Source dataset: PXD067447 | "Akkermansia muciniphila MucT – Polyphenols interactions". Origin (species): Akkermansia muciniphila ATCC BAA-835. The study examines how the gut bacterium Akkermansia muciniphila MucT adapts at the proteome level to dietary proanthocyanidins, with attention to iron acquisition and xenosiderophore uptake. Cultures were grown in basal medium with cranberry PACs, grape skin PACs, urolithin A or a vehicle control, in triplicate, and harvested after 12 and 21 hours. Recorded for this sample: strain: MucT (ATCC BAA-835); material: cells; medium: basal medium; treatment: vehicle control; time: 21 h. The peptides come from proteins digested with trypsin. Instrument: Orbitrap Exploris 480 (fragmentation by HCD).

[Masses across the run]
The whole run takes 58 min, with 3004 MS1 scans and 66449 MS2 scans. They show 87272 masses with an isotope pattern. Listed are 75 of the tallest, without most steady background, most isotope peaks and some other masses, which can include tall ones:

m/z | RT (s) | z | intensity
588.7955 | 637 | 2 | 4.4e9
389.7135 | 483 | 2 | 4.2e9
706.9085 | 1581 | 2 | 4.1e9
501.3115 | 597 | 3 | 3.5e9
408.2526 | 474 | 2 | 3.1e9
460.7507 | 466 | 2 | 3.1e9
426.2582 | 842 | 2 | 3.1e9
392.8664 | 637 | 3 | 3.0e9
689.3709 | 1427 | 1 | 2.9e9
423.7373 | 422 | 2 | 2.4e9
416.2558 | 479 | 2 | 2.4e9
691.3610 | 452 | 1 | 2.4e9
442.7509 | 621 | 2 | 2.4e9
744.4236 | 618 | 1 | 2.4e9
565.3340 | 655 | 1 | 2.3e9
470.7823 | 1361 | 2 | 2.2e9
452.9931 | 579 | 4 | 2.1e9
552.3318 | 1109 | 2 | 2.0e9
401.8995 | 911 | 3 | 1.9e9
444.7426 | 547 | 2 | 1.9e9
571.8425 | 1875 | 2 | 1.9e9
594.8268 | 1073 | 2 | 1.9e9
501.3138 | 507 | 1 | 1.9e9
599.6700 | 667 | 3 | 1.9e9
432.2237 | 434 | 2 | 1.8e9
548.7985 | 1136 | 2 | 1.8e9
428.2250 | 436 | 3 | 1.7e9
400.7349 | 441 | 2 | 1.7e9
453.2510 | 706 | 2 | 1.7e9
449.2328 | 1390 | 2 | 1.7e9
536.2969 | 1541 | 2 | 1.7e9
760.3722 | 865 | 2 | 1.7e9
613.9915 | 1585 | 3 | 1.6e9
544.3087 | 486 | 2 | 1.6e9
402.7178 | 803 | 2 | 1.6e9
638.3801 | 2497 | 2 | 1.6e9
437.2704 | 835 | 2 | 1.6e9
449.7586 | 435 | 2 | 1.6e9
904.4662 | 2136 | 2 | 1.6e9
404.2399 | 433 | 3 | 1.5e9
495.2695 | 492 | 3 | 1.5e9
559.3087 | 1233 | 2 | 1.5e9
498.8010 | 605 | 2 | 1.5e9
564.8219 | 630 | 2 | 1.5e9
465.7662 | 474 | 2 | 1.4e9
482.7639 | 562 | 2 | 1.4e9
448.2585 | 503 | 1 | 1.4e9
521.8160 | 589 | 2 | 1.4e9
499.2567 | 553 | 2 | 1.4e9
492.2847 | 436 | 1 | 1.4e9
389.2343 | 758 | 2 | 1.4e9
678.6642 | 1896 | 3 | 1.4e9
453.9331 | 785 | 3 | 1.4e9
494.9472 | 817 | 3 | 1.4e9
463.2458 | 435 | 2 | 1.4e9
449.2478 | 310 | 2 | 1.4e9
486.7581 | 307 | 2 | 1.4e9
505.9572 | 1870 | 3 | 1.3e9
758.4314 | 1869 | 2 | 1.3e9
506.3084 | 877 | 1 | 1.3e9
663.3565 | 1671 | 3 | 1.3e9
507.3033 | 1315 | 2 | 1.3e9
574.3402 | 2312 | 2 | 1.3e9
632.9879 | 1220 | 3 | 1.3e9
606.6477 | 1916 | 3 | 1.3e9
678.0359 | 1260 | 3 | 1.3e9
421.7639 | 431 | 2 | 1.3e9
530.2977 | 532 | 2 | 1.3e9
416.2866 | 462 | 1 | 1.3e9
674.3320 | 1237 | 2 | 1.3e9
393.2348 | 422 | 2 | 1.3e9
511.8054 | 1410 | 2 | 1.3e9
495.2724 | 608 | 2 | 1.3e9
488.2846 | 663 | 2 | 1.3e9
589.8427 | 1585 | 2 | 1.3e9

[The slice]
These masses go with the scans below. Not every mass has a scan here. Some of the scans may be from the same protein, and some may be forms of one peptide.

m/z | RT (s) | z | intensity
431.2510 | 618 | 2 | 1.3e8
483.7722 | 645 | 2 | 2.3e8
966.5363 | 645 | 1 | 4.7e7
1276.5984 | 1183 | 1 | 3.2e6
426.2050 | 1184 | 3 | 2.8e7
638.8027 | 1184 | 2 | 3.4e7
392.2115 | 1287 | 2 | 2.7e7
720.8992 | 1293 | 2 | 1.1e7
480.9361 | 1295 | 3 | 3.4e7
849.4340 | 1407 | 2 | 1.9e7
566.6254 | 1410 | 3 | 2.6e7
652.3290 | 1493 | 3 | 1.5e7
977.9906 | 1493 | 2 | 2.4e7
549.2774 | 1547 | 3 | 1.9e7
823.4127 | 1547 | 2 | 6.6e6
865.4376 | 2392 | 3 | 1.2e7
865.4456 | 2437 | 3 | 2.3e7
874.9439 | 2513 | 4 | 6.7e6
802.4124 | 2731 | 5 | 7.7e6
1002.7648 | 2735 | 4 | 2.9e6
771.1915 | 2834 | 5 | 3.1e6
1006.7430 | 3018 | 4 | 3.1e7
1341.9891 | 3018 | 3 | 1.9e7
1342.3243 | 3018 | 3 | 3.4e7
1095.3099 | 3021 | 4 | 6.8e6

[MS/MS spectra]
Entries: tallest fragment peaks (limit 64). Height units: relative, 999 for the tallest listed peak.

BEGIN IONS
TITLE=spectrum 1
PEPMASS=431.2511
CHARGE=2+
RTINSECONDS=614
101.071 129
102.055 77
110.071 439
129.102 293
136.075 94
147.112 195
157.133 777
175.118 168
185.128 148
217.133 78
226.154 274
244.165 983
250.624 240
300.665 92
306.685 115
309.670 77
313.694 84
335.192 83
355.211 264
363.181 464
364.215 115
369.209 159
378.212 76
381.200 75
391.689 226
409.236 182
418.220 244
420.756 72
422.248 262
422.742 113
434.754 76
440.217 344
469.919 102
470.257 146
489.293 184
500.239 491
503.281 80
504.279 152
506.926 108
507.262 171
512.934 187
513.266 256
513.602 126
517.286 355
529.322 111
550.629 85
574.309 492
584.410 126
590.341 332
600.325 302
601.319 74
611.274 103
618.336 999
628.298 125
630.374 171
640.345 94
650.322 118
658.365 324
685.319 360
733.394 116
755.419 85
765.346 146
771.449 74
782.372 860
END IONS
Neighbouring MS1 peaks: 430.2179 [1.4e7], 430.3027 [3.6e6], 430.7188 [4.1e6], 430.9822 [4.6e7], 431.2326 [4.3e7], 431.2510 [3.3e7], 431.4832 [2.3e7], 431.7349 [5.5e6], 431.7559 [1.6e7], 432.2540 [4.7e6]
Fragment annotation:
ion	m/z
y1	147.112
y2	244.165
b3	418.220
b4	517.286
b5	618.336
b5 2+	309.670
y1-H2O	129.102
y2-H2O	226.154
b5-H2O	600.325
b5-H2O 2+	300.665
a4	489.293
a5	590.341
parent-H2O 2+	422.248
parent-NH3 2+	422.742
Candidate: RFNVTPK
Match confidence: speculative, 30%
From: Phosphoribosylformylglycinamidine cyclo-ligase (Amuc_0457, B2UNI3), if the peptide is right
Probably mixed in: ALEKRPFPPGQHGMR, 4+, precursor 430.98. Ions: y1 175.118, b2 185.128, y3 363.181, y4 500.239, y5 628.298, y6 685.319, y7 782.372

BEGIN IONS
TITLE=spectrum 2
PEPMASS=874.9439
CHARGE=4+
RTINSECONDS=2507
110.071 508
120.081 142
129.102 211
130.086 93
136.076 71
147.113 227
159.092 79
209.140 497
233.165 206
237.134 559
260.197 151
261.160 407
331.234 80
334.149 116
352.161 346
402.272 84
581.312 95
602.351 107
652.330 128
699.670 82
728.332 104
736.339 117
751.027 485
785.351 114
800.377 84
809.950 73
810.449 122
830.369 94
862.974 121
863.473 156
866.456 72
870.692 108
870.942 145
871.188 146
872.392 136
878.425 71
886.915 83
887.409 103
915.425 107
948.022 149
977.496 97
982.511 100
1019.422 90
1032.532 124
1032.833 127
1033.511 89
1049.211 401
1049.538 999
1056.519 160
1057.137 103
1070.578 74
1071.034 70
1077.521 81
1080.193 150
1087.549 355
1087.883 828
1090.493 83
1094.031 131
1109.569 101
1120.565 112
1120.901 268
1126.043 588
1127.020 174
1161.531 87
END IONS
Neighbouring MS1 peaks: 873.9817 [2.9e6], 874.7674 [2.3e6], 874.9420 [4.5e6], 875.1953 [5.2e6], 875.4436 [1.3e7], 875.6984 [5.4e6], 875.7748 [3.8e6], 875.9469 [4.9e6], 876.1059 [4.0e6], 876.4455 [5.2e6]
Fragment annotation:
ion	m/z
y1	147.113
y2	260.197
y3	331.234
y4	402.272
y6	602.351
y16 2+	862.974
y18 2+	948.022
y28 3+	1049.211
y29 3+	1087.549
y30 3+	1120.565
b2	237.134
b3	352.161
b12 2+	736.339
b14 2+	830.369
b15 2+	886.915
b16 2+	915.425
y1-H2O	129.102
y1-NH3	130.086
b3-H2O	334.149
a2	209.140
parent-NH3 4+	870.692
imm. H	110.071
imm. F	120.081
imm. W	159.092
y16 2+ M+1	863.473
parent-NH3 4+ M+1	870.942
parent-NH3 4+ M+2	871.188
y28 3+ M+1	1049.538
y29 3+ M+1	1087.883
y30 3+ M+1	1120.901
Candidate: HVDPQDRFNTFNMGIGWVAIVRPEDAEAALK
Match confidence: good, 90%
From: Phosphoribosylformylglycinamidine cyclo-ligase (Amuc_0457, B2UNI3)
Probably mixed in: LFIPGPTEVAPEVLAAM(ox)SGPMMGHR, 3+, precursor 875.44. Ions: b2 261.160, y6 728.332, y7 785.351, y8 872.392, y9 1019.422

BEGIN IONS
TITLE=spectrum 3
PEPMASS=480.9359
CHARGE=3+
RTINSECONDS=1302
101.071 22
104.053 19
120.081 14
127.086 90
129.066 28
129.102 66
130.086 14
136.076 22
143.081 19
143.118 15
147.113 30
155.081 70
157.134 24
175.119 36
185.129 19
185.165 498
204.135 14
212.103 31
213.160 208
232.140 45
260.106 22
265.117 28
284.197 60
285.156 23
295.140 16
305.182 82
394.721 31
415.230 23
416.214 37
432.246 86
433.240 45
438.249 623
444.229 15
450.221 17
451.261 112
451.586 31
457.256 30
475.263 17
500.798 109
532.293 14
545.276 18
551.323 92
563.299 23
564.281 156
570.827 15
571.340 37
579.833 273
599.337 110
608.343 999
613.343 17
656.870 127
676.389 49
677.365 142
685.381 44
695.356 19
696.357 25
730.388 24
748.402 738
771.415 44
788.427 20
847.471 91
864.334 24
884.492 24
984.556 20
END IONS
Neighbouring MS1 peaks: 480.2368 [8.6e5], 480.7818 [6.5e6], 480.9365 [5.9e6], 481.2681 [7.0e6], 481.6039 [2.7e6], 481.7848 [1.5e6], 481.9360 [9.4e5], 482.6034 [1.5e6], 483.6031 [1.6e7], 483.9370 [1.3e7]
Fragment annotation:
ion	m/z
y1	175.119
y2	232.140
y7 2+	394.721
y8 2+	451.261
y9 2+	500.798
y10 2+	551.323
y11 2+	579.833
y12 2+	608.343
y13 2+	656.870
y13 3+	438.249
y14 2+	685.381
y14 3+	457.256
b2	129.066
y5-NH3	613.343
y7-NH3	771.415
y8-NH3	884.492
y11-H2O 2+	570.827
y12-H2O 2+	599.337
b12-NH3 2+	532.293
a2	101.071
parent-NH3 3+	475.263
int(GPG)	212.103
Candidate: AGPGGTVIGTLREGR
Match confidence: firm, 99%
From: Phosphoribosylformylglycinamidine cyclo-ligase (Amuc_0457, B2UNI3)

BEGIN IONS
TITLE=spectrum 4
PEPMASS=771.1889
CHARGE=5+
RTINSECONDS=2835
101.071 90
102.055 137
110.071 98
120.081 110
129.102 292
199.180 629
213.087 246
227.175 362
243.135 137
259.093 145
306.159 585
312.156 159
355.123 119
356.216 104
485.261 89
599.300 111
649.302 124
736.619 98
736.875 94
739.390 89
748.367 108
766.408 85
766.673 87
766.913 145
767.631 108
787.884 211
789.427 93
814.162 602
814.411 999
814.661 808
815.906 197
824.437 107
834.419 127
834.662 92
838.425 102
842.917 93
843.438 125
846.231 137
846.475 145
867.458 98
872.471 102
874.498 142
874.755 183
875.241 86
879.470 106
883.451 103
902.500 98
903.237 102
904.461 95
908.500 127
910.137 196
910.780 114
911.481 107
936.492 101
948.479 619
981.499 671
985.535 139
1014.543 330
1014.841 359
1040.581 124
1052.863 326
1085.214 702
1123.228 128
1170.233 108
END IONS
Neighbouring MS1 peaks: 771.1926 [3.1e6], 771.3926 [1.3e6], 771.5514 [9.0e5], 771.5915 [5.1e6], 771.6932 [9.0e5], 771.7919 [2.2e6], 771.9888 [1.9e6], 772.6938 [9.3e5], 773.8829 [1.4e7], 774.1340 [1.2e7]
Fragment annotation:
ion	m/z
y2	306.159
y5	649.302
y6	748.367
y13 2+	815.906
y15 2+	936.492
y22 3+	910.137
y23 3+	948.479
y24 3+	981.499
y26 3+	1052.863
y27 3+	1085.214
y28 3+	1123.228
b2	227.175
b3	356.216
b4	485.261
b5	599.300
a2	199.180
int(PDV)	312.156
imm. Q	101.071
imm. E	102.055
imm. H	110.071
Candidate: ILEENPDVVDEEELRSLLQPTRLYHDVVEDMR
Match confidence: good, 90%
From: Phosphoribosylformylglycinamidine cyclo-ligase (Amuc_0457, B2UNI3)

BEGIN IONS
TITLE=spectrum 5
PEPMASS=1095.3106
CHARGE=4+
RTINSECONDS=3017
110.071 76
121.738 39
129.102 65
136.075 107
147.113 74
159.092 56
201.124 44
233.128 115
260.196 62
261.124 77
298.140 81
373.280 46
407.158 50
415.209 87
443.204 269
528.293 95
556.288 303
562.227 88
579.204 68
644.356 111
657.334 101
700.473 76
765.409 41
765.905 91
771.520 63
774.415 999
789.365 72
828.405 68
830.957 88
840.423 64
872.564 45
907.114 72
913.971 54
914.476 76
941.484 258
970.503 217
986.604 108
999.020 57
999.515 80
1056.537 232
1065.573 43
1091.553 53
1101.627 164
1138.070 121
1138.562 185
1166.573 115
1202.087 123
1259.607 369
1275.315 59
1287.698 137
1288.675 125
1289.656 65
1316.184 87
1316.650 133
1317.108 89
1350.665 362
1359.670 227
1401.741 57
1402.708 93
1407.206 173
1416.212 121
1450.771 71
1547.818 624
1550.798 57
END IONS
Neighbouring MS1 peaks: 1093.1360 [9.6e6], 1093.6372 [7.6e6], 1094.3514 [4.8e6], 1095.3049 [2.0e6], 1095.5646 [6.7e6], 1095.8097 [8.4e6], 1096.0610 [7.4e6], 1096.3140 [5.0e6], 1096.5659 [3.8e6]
Fragment annotation:
ion	m/z
y1	147.113
y2	260.196
y3	373.280
y6	700.473
y7	771.520
y8	872.564
y9	986.604
y10	1101.627
y11	1287.698
y11 2+	644.356
y12	1450.771
y13	1547.818
y13 2+	774.415
y14 2+	830.957
b4	443.204
b5	556.288
b6	657.334
b9	828.405
b10	941.484
b16 2+	840.423
b17 2+	913.971
b18 2+	970.503
b19 2+	999.020
b20 2+	1056.537
b21 2+	1138.070
b22 2+	1166.573
b23 2+	1202.087
b24 2+	1259.607
b26 2+	1359.670
b27 2+	1416.212
y1-H2O	129.102
y13-H2O 2+	765.409
y13-NH3 2+	765.905
b26-H2O 2+	1350.665
b27-H2O 2+	1407.206
a4	415.209
a5	528.293
int(LS)	201.124
int(PY-CO)	233.128
int(PY)	261.124
int(DYGA)	407.158
int(PYWD)	562.227
imm. H	110.071
imm. Y	136.075
imm. W	159.092
b17 2+ M+1	914.476
b19 2+ M+1	999.515
b21 2+ M+1	1138.562
Candidate: AYAHITGGGLPENLERFLGDYGADLSIPYWDNTAAQKILK
Match confidence: firm, 99%
From: Phosphoribosylformylglycinamidine cyclo-ligase (Amuc_0457, B2UNI3)

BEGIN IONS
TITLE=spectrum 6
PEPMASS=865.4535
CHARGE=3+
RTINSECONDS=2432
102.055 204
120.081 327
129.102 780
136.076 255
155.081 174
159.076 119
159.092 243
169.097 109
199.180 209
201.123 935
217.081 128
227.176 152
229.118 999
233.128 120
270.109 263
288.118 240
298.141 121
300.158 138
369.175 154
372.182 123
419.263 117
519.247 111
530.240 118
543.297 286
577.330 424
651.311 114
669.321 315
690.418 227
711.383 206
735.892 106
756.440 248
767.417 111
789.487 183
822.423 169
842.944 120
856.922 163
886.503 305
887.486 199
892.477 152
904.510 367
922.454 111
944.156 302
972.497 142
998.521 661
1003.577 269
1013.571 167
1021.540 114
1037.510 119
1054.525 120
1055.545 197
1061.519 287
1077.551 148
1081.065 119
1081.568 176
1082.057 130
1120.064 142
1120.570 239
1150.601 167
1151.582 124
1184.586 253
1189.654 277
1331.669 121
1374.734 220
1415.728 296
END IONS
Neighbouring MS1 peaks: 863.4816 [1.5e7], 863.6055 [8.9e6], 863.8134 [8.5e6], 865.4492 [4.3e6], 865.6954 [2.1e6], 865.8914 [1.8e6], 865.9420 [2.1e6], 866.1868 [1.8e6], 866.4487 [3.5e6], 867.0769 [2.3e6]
Fragment annotation:
ion	m/z
y12 2+	735.892
y14 2+	842.944
y15 2+	892.477
y17 2+	998.521
y18 2+	1055.545
y19 2+	1120.064
y20 2+	1184.586
b2	227.176
b20-NH3 2+	1151.582
a2	199.180
imm. E	102.055
y19 2+ M+1	1120.570
Candidate: ILEENPDVVDEEELRSLLQPTR
Match confidence: good, 90%
From: Phosphoribosylformylglycinamidine cyclo-ligase (Amuc_0457, B2UNI3)
Probably mixed in: VEASELPAEGAKDPGVDLFSAGQWVDVIGTSKGK, 4+, precursor 865.19. Ions: b2 229.118, b3 300.158, y4 419.263, y6 577.330, y7 690.418, y8 789.487, y9 904.510, y10 1003.577, y11 1189.654, y13 1374.734

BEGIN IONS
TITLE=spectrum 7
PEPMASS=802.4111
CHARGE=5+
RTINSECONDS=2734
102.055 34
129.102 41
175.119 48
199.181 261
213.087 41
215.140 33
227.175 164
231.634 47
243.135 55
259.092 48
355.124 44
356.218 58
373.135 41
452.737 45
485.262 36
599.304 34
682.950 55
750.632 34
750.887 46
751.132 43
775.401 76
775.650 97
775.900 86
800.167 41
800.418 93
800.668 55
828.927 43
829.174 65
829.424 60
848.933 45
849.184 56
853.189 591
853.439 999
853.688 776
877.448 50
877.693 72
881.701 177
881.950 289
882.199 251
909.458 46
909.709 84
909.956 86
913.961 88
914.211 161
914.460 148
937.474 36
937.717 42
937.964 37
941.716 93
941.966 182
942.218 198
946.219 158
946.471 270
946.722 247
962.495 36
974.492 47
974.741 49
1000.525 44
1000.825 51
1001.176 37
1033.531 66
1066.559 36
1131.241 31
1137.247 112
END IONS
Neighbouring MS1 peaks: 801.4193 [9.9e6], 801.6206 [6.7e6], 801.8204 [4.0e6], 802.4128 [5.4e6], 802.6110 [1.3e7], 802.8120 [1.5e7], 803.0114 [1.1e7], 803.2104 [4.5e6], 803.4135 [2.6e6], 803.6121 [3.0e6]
Relative to scan 4, the neutral mass is about 156.11 Da heavier. Recurring here: that scan's b2, b3, b4 and b5. Shifted by that mass, divided by the ion's charge: that scan's y24 3+ to 1033.531 (y25 3+ here), y27 3+ to 1137.247 (y28 3+ here).
Fragment annotation:
ion	m/z
y1	175.119
y3 2+	231.634
y7 2+	452.737
y25 3+	1033.531
y26 3+	1066.559
y28 3+	1137.247
b2	227.175
b3	356.218
b4	485.262
b5	599.304
a2	199.181
imm. E	102.055
Candidate: ILEENPDVVDEEELRSLLQPTRLYHDVVEDMRR
Match confidence: good, 90%
From: Phosphoribosylformylglycinamidine cyclo-ligase (Amuc_0457, B2UNI3)

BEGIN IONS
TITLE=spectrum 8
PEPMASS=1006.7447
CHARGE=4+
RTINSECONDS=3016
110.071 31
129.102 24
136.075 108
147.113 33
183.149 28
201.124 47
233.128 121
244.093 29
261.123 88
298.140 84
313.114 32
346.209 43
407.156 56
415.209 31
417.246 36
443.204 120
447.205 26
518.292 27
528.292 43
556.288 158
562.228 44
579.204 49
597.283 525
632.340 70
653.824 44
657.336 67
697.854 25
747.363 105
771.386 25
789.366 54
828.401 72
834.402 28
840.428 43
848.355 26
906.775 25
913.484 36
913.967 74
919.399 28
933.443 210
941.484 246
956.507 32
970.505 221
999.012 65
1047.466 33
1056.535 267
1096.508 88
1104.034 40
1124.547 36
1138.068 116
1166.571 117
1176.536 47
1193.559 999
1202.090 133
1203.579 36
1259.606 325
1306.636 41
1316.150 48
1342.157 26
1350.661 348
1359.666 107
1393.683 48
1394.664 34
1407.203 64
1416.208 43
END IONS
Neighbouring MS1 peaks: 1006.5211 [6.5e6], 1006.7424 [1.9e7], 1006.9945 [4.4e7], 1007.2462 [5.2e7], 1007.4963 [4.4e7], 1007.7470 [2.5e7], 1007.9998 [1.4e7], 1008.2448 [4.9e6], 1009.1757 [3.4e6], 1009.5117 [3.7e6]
Relative to scan 5, this peptide measures about 354.26 Da lighter. Recurring here: that scan's b20 2+, b21 2+, b22 2+, b23 2+, b24 2+, b26 2+, b27 2+ and y1. Shifted by that mass: scan 5's y6 to 346.209 (y3 here), y7 to 417.246 (y4 here), y8 to 518.292 (y5 here), y9 to 632.340 (y6 here), y10 to 747.363 (y7 here).
Fragment annotation:
ion	m/z
y1	147.113
y3	346.209
y4	417.246
y5	518.292
y6	632.340
y7	747.363
y8	933.443
y9	1096.508
y10	1193.559
y10 2+	597.283
y11	1306.636
y11 2+	653.824
y12	1393.683
y22 3+	834.402
b4	443.204
b5	556.288
b6	657.336
b8	771.386
b9	828.401
b10	941.484
b14 2+	697.854
b16 2+	840.428
b17 2+	913.967
b18 2+	970.505
b19 2+	999.012
b20 2+	1056.535
b21 2+	1138.068
b22 2+	1166.571
b23 2+	1202.090
b24 2+	1259.606
b25 2+	1316.150
b26 2+	1359.666
b26 3+	906.775
b27 2+	1416.208
y1-H2O	129.102
y10-NH3	1176.536
b26-H2O 2+	1350.661
b27-H2O 2+	1407.203
a4	415.209
a5	528.292
a10	913.484
int(LS)	201.124
int(PY-CO)	233.128
int(EN)	244.093
int(PY)	261.123
int(DYGA)	407.156
int(PYW)	447.205
int(PYWD)	562.228
imm. H	110.071
imm. Y	136.075
Candidate: AYAHITGGGLPENLERFLGDYGADLSIPYWDNTAAQK
Match confidence: firm, 99%
From: Phosphoribosylformylglycinamidine cyclo-ligase (Amuc_0457, B2UNI3)

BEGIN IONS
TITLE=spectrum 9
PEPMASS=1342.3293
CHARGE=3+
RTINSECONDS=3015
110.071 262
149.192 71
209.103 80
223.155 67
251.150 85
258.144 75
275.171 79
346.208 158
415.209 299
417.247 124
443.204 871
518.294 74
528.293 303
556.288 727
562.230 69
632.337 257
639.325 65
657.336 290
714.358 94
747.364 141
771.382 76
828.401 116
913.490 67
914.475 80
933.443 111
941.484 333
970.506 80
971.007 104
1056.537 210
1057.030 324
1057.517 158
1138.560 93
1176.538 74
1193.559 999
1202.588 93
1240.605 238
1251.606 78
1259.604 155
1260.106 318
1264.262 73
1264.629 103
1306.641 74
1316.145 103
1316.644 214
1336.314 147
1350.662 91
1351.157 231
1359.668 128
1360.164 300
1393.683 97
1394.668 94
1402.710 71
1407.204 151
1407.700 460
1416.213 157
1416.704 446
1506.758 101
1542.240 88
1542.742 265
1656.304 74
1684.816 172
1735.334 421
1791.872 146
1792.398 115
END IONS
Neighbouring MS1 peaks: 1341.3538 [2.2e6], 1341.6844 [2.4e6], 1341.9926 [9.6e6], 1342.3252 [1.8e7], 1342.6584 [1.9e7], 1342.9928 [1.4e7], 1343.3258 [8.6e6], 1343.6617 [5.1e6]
Compared with scan 8, the neutral mass is about 1.02 Da heavier. Recurring here: scan 8's y4, y5, y6, y7, y8, y10, y11 and y12. Shifted by that mass, divided by the ion's charge: that scan's b18 2+ to 971.007, b20 2+ to 1057.030, b21 2+ to 1138.560, b23 2+ to 1202.588, b24 2+ to 1260.106.
Fragment annotation:
ion	m/z
y2	275.171
y3	346.208
y4	417.247
y5	518.294
y6	632.337
y7	747.364
y8	933.443
y10	1193.559
y11	1306.641
y12	1393.683
y13	1506.758
y27 2+	1542.742
y30 2+	1656.304
y31 2+	1684.816
y32 2+	1735.334
y33 2+	1791.872
y34 3+	1240.605
b4	443.204
b5	556.288
b6	657.336
b7	714.358
b8	771.382
b9	828.401
b10	941.484
b18 2+	971.007
b20 2+	1057.030
b21 2+	1138.560
b23 2+	1202.588
b24 2+	1260.106
b25 2+	1316.644
b26 2+	1360.164
b27 2+	1416.704
y2-NH3	258.144
y10-NH3	1176.538
b6-H2O	639.325
b26-H2O 2+	1351.157
b27-H2O 2+	1407.700
a4	415.209
a5	528.293
a10	913.490
parent-H2O 3+	1336.314
int(AH)	209.103
int(HI-CO)	223.155
int(HI)	251.150
int(PYWD)	562.230
imm. H	110.071
Candidate: AYAHITGGGLPEN(deam)LERFLGDYGADLSIPYWDNTAAQK
Match confidence: fair, 65%
From: Phosphoribosylformylglycinamidine cyclo-ligase (Amuc_0457, B2UNI3), if the peptide is right

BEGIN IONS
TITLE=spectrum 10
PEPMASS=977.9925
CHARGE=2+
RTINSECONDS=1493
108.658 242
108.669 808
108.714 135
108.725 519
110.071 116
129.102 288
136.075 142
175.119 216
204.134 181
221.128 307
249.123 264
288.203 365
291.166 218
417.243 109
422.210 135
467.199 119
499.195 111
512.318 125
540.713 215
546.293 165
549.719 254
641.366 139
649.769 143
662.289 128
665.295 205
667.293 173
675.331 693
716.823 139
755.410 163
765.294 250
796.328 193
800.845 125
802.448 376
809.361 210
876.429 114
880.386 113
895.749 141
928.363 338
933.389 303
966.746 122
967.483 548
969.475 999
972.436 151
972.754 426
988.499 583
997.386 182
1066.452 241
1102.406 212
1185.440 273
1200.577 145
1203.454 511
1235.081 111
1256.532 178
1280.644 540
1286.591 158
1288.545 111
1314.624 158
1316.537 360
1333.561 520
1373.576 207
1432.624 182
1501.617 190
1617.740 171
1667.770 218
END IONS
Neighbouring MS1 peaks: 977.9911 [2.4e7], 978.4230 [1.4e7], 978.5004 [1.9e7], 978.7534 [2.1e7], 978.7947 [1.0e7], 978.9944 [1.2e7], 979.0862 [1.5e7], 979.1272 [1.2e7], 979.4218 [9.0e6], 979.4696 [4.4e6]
Fragment annotation:
ion	m/z
y1	175.119
y2	288.203
y3	417.243
y4	546.293
y5	675.331
y8	988.499
y10	1200.577
y11	1314.624
b4	512.318
b5	641.366
b6	755.410
b8	967.483
b11	1280.644
b14	1667.770
parent-NH3 2+	969.475
Candidate: RILEENPDVVDEEELR
Match confidence: firm, 99%
From: Phosphoribosylformylglycinamidine cyclo-ligase (Amuc_0457, B2UNI3)

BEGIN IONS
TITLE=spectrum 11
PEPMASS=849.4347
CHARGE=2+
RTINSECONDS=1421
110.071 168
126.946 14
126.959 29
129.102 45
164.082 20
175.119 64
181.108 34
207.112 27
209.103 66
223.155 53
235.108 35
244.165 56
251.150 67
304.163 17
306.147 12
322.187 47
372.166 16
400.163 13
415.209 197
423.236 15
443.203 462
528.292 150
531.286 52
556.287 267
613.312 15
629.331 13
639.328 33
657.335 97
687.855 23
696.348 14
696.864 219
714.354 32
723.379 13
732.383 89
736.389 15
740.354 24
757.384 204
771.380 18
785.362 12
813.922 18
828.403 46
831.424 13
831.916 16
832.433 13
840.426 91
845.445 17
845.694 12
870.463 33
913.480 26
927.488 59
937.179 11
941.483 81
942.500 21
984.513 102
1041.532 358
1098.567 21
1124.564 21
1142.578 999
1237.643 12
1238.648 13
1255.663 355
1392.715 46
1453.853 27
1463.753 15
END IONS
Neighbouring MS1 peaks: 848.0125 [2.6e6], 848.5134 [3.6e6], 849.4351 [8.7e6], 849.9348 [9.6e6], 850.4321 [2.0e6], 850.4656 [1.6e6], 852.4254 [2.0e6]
Compared with scan 8, this peptide measures about 2326.09 Da lighter. Recurring here: scan 8's b4, b5, b6, b8, b9 and b10.
Fragment annotation:
ion	m/z
y1	175.119
y2	304.163
y4	531.286
y6	757.384
y7	870.463
y8	927.488
y9	984.513
y10	1041.532
y11	1142.578
y12	1255.663
y13	1392.715
y13 2+	696.864
y14	1463.753
y14 2+	732.383
y15 2+	813.922
b2	235.108
b3	306.147
b4	443.203
b5	556.287
b6	657.335
b7	714.354
b8	771.380
b9	828.403
b10	941.483
y6-NH3	740.354
y11-H2O	1124.564
y12-H2O	1237.643
y12-NH3	1238.648
y13-H2O 2+	687.855
y14-H2O 2+	723.379
b6-H2O	639.328
b7-H2O	696.348
a2	207.112
a4	415.209
a5	528.292
parent-H2O 2+	840.426
int(AH-CO)	181.108
int(AH)	209.103
int(HI-CO)	223.155
int(HI)	251.150
int(AHI)	322.187
int(YAH)	372.166
int(AHIT)	423.236
imm. H	110.071
Candidate: AYAHITGGGLPENLER
Match confidence: firm, 99%
From: Phosphoribosylformylglycinamidine cyclo-ligase (Amuc_0457, B2UNI3)

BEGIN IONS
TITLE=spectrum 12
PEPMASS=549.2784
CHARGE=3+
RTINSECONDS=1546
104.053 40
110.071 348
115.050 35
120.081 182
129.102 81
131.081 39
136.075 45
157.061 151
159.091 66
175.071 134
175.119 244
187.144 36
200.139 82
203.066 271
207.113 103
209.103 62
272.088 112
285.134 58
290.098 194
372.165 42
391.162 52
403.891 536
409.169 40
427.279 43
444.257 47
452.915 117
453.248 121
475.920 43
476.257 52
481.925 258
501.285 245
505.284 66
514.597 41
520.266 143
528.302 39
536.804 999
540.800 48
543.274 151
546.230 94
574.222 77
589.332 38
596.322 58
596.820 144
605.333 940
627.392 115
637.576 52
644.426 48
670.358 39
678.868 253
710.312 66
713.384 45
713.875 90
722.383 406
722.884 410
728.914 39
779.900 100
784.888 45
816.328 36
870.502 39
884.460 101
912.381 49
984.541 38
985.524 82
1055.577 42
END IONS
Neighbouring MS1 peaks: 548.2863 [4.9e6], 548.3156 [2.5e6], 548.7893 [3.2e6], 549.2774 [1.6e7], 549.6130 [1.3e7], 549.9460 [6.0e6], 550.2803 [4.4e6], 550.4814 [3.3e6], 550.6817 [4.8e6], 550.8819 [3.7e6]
Fragment annotation:
ion	m/z
y1	175.119
y5	644.426
y8 2+	501.285
y9 2+	536.804
y10 2+	605.333
y11 2+	678.868
y11 3+	452.915
y12 2+	722.383
y12 3+	481.925
y13 2+	779.900
y13 3+	520.266
b2	203.066
b3	290.098
b5	574.222
b8	816.328
y3-NH3	427.279
y5-NH3	627.392
y7-NH3	870.502
y8-NH3	984.541
y9-NH3	1055.577
y10-H2O 2+	596.322
y10-NH3 2+	596.820
y11-NH3 2+	670.358
y12-H2O 2+	713.384
y12-NH3 2+	713.875
b3-H2O	272.088
a2	175.071
a5	546.230
parent-H2O 3+	543.274
int(HA)	209.103
int(FH)	285.134
int(SFH)	372.165
imm. H	110.071
imm. F	120.081
imm. W	159.091
y11 3+ M+1	453.248
y12 2+ M+1	722.884
Candidate: SDSFHANGWSLIRR
Match confidence: firm, 99%
From: Phosphoribosylformylglycinamidine cyclo-ligase (Amuc_0457, B2UNI3)

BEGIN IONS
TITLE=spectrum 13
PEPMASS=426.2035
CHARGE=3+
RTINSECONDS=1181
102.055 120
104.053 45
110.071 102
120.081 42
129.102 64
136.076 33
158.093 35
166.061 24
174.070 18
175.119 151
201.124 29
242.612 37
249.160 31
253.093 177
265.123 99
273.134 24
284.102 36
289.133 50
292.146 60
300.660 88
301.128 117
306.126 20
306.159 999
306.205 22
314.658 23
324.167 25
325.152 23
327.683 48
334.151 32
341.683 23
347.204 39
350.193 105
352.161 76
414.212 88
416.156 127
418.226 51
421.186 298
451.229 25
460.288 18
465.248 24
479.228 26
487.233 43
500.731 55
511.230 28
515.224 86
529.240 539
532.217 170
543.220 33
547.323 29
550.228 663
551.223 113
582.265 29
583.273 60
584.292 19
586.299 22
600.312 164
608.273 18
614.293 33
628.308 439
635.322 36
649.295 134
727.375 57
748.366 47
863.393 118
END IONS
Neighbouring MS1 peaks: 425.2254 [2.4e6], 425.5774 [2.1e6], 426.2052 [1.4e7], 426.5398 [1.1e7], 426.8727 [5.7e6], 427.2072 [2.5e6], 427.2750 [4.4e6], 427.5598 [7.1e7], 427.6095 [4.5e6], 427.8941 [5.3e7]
Relative to scan 4, this peptide measures about 2575.32 Da lighter. Recurring here: scan 4's y2, y5 and y6.
Fragment annotation:
ion	m/z
y1	175.119
y2	306.159
y3	421.186
y4	550.228
y5	649.295
y5 2+	325.152
y6	748.366
y7	863.393
y8 2+	500.731
y9 2+	582.265
b3	414.212
b4	529.240
b4 2+	265.123
b5	628.308
b5 2+	314.658
b6	727.375
y1-NH3	158.093
y2-NH3	289.133
y4-H2O	532.217
b4-H2O	511.230
a2	249.160
a5	600.312
int(HD)	253.093
int(YH-CO)	273.134
int(YH)	301.128
int(HDV)	352.161
int(YHD)	416.156
int(HDVV)	451.229
int(YHDV)	515.224
imm. E	102.055
imm. M	104.053
imm. H	110.071
imm. Y	136.076
Candidate: LYHDVVEDMR
Match confidence: firm, 99%
From: Phosphoribosylformylglycinamidine cyclo-ligase (Amuc_0457, B2UNI3)

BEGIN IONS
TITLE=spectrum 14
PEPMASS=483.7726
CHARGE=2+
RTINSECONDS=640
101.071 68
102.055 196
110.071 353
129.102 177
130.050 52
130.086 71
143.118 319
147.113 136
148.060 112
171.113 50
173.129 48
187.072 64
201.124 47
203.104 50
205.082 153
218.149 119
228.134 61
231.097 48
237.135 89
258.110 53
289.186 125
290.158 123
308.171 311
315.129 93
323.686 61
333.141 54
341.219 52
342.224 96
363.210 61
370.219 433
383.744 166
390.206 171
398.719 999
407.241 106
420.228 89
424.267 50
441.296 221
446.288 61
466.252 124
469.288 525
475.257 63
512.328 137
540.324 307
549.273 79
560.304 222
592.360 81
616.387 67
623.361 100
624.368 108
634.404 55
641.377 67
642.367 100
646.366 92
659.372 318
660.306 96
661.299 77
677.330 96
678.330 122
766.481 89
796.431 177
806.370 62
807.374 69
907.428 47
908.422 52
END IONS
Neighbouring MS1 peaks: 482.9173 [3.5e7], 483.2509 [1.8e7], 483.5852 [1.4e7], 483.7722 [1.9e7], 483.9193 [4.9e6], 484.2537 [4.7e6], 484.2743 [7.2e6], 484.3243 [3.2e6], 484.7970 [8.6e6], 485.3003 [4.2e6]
Fragment annotation:
ion	m/z
y1	148.060
y2	205.082
y3	333.141
y5	560.304
y6	659.372
y7	796.431
y7 2+	398.719
b2	171.113
b3	308.171
b4	407.241
b6	634.404
y1-H2O	130.050
y2-H2O	187.072
y3-H2O	315.129
y7-NH3 2+	390.206
b3-H2O	290.158
b6-H2O	616.387
a2	143.118
parent-NH3 2+	475.257
int(VQ)	228.134
int(HV)	237.135
imm. Q	101.071
imm. E	102.055
imm. H	110.071
Candidate: GIHVKVQGE
Match confidence: firm, 99%
From: Phosphoribosylformylglycinamidine cyclo-ligase (Amuc_0457, B2UNI3)
Probably mixed in: RAAAVATEQEMAAK, 3+, precursor 482.92. Ions: y1 147.113, y2 218.149, y3 289.186, b4 370.219, y4 420.228, b5 469.288, b6 540.324, y5 549.273, b7 641.377, y6 677.330, y7 806.370

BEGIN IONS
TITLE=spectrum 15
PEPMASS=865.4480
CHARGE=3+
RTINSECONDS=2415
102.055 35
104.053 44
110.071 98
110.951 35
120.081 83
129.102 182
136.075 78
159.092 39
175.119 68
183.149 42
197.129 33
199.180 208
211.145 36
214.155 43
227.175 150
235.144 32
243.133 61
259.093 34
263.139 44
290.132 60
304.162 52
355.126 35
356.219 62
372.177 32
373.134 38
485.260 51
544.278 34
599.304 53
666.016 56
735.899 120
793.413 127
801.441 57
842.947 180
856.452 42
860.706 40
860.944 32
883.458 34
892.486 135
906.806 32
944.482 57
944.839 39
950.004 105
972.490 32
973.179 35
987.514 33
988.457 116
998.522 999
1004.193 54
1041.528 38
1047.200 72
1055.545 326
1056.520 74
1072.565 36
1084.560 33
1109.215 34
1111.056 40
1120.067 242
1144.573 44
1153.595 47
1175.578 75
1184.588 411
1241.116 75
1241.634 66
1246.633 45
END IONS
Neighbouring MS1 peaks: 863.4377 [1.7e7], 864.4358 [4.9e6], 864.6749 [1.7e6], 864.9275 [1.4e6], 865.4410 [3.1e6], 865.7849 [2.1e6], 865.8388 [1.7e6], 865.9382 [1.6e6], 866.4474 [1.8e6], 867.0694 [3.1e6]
Same precursor as scan 6 and at about the same time. The peaks in common include that scan's b2, y12 2+, y14 2+, y15 2+, y17 2+, y18 2+, y19 2+ and y20 2+.
Fragment annotation:
ion	m/z
y1	175.119
y12 2+	735.899
y13 2+	793.413
y14 2+	842.947
y15 2+	892.486
y16 2+	950.004
y17 2+	998.522
y18 2+	1055.545
y19 2+	1120.067
y20 2+	1184.588
y21 2+	1241.116
b2	227.175
b3	356.219
b4	485.260
b5	599.304
y19-H2O 2+	1111.056
y20-H2O 2+	1175.578
a2	199.180
int(LE)	243.133
int(EE)	259.093
int(EEN-H2O)	355.126
int(LEE)	372.177
int(EEN)	373.134
imm. E	102.055
Candidate: ILEENPDVVDEEELRSLLQPTR
Match confidence: firm, 99%
From: Phosphoribosylformylglycinamidine cyclo-ligase (Amuc_0457, B2UNI3)

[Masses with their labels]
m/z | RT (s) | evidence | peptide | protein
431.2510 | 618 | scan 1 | RFNVTPK (only a guess) | Phosphoribosylformylglycinamidine cyclo-ligase (B2UNI3), if the peptide is right
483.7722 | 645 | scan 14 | GIHVKVQGE | Phosphoribosylformylglycinamidine cyclo-ligase (B2UNI3)
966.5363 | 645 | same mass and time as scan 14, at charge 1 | GIHVKVQGE | Phosphoribosylformylglycinamidine cyclo-ligase (B2UNI3)
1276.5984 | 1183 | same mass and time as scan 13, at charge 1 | LYHDVVEDMR | Phosphoribosylformylglycinamidine cyclo-ligase (B2UNI3)
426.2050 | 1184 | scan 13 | LYHDVVEDMR | Phosphoribosylformylglycinamidine cyclo-ligase (B2UNI3)
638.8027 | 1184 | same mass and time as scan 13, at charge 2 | LYHDVVEDMR | Phosphoribosylformylglycinamidine cyclo-ligase (B2UNI3)
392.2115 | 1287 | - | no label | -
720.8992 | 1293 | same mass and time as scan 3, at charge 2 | AGPGGTVIGTLREGR | Phosphoribosylformylglycinamidine cyclo-ligase (B2UNI3)
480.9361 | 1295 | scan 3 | AGPGGTVIGTLREGR | Phosphoribosylformylglycinamidine cyclo-ligase (B2UNI3)
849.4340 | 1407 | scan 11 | AYAHITGGGLPENLER | Phosphoribosylformylglycinamidine cyclo-ligase (B2UNI3)
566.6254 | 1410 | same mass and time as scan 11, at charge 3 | AYAHITGGGLPENLER | Phosphoribosylformylglycinamidine cyclo-ligase (B2UNI3)
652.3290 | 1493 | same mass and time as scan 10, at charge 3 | RILEENPDVVDEEELR | Phosphoribosylformylglycinamidine cyclo-ligase (B2UNI3)
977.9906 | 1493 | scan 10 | RILEENPDVVDEEELR | Phosphoribosylformylglycinamidine cyclo-ligase (B2UNI3)
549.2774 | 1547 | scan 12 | SDSFHANGWSLIRR | Phosphoribosylformylglycinamidine cyclo-ligase (B2UNI3)
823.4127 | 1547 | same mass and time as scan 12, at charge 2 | SDSFHANGWSLIRR | Phosphoribosylformylglycinamidine cyclo-ligase (B2UNI3)
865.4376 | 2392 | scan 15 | ILEENPDVVDEEELRSLLQPTR | Phosphoribosylformylglycinamidine cyclo-ligase (B2UNI3)
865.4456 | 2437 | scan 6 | ILEENPDVVDEEELRSLLQPTR | Phosphoribosylformylglycinamidine cyclo-ligase (B2UNI3)
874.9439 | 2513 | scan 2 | HVDPQDRFNTFNMGIGWVAIVRPEDAEAALK | Phosphoribosylformylglycinamidine cyclo-ligase (B2UNI3)
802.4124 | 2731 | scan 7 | ILEENPDVVDEEELRSLLQPTRLYHDVVEDMRR | Phosphoribosylformylglycinamidine cyclo-ligase (B2UNI3)
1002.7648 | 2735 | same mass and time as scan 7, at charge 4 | ILEENPDVVDEEELRSLLQPTRLYHDVVEDMRR | Phosphoribosylformylglycinamidine cyclo-ligase (B2UNI3)
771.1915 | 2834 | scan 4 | ILEENPDVVDEEELRSLLQPTRLYHDVVEDMR | Phosphoribosylformylglycinamidine cyclo-ligase (B2UNI3)
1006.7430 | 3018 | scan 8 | AYAHITGGGLPENLERFLGDYGADLSIPYWDNTAAQK | Phosphoribosylformylglycinamidine cyclo-ligase (B2UNI3)
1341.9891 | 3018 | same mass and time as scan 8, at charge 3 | AYAHITGGGLPENLERFLGDYGADLSIPYWDNTAAQK | Phosphoribosylformylglycinamidine cyclo-ligase (B2UNI3)
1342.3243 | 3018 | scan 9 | AYAHITGGGLPEN(deam)LERFLGDYGADLSIPYWDNTAAQK (uncertain) | Phosphoribosylformylglycinamidine cyclo-ligase (B2UNI3), if the peptide is right
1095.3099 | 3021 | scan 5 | AYAHITGGGLPENLERFLGDYGADLSIPYWDNTAAQKILK | Phosphoribosylformylglycinamidine cyclo-ligase (B2UNI3)

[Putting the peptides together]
- Scans 2, 3, 4, 5, 6, 7, 8, 10, 11, 12, 13, 14 and 15: 12 peptides of Phosphoribosylformylglycinamidine cyclo-ligase (Amuc_0457, B2UNI3). These scans cover residues 186-232 and 239-333 of its 333 residues. Scans 1 and 9 may belong here too.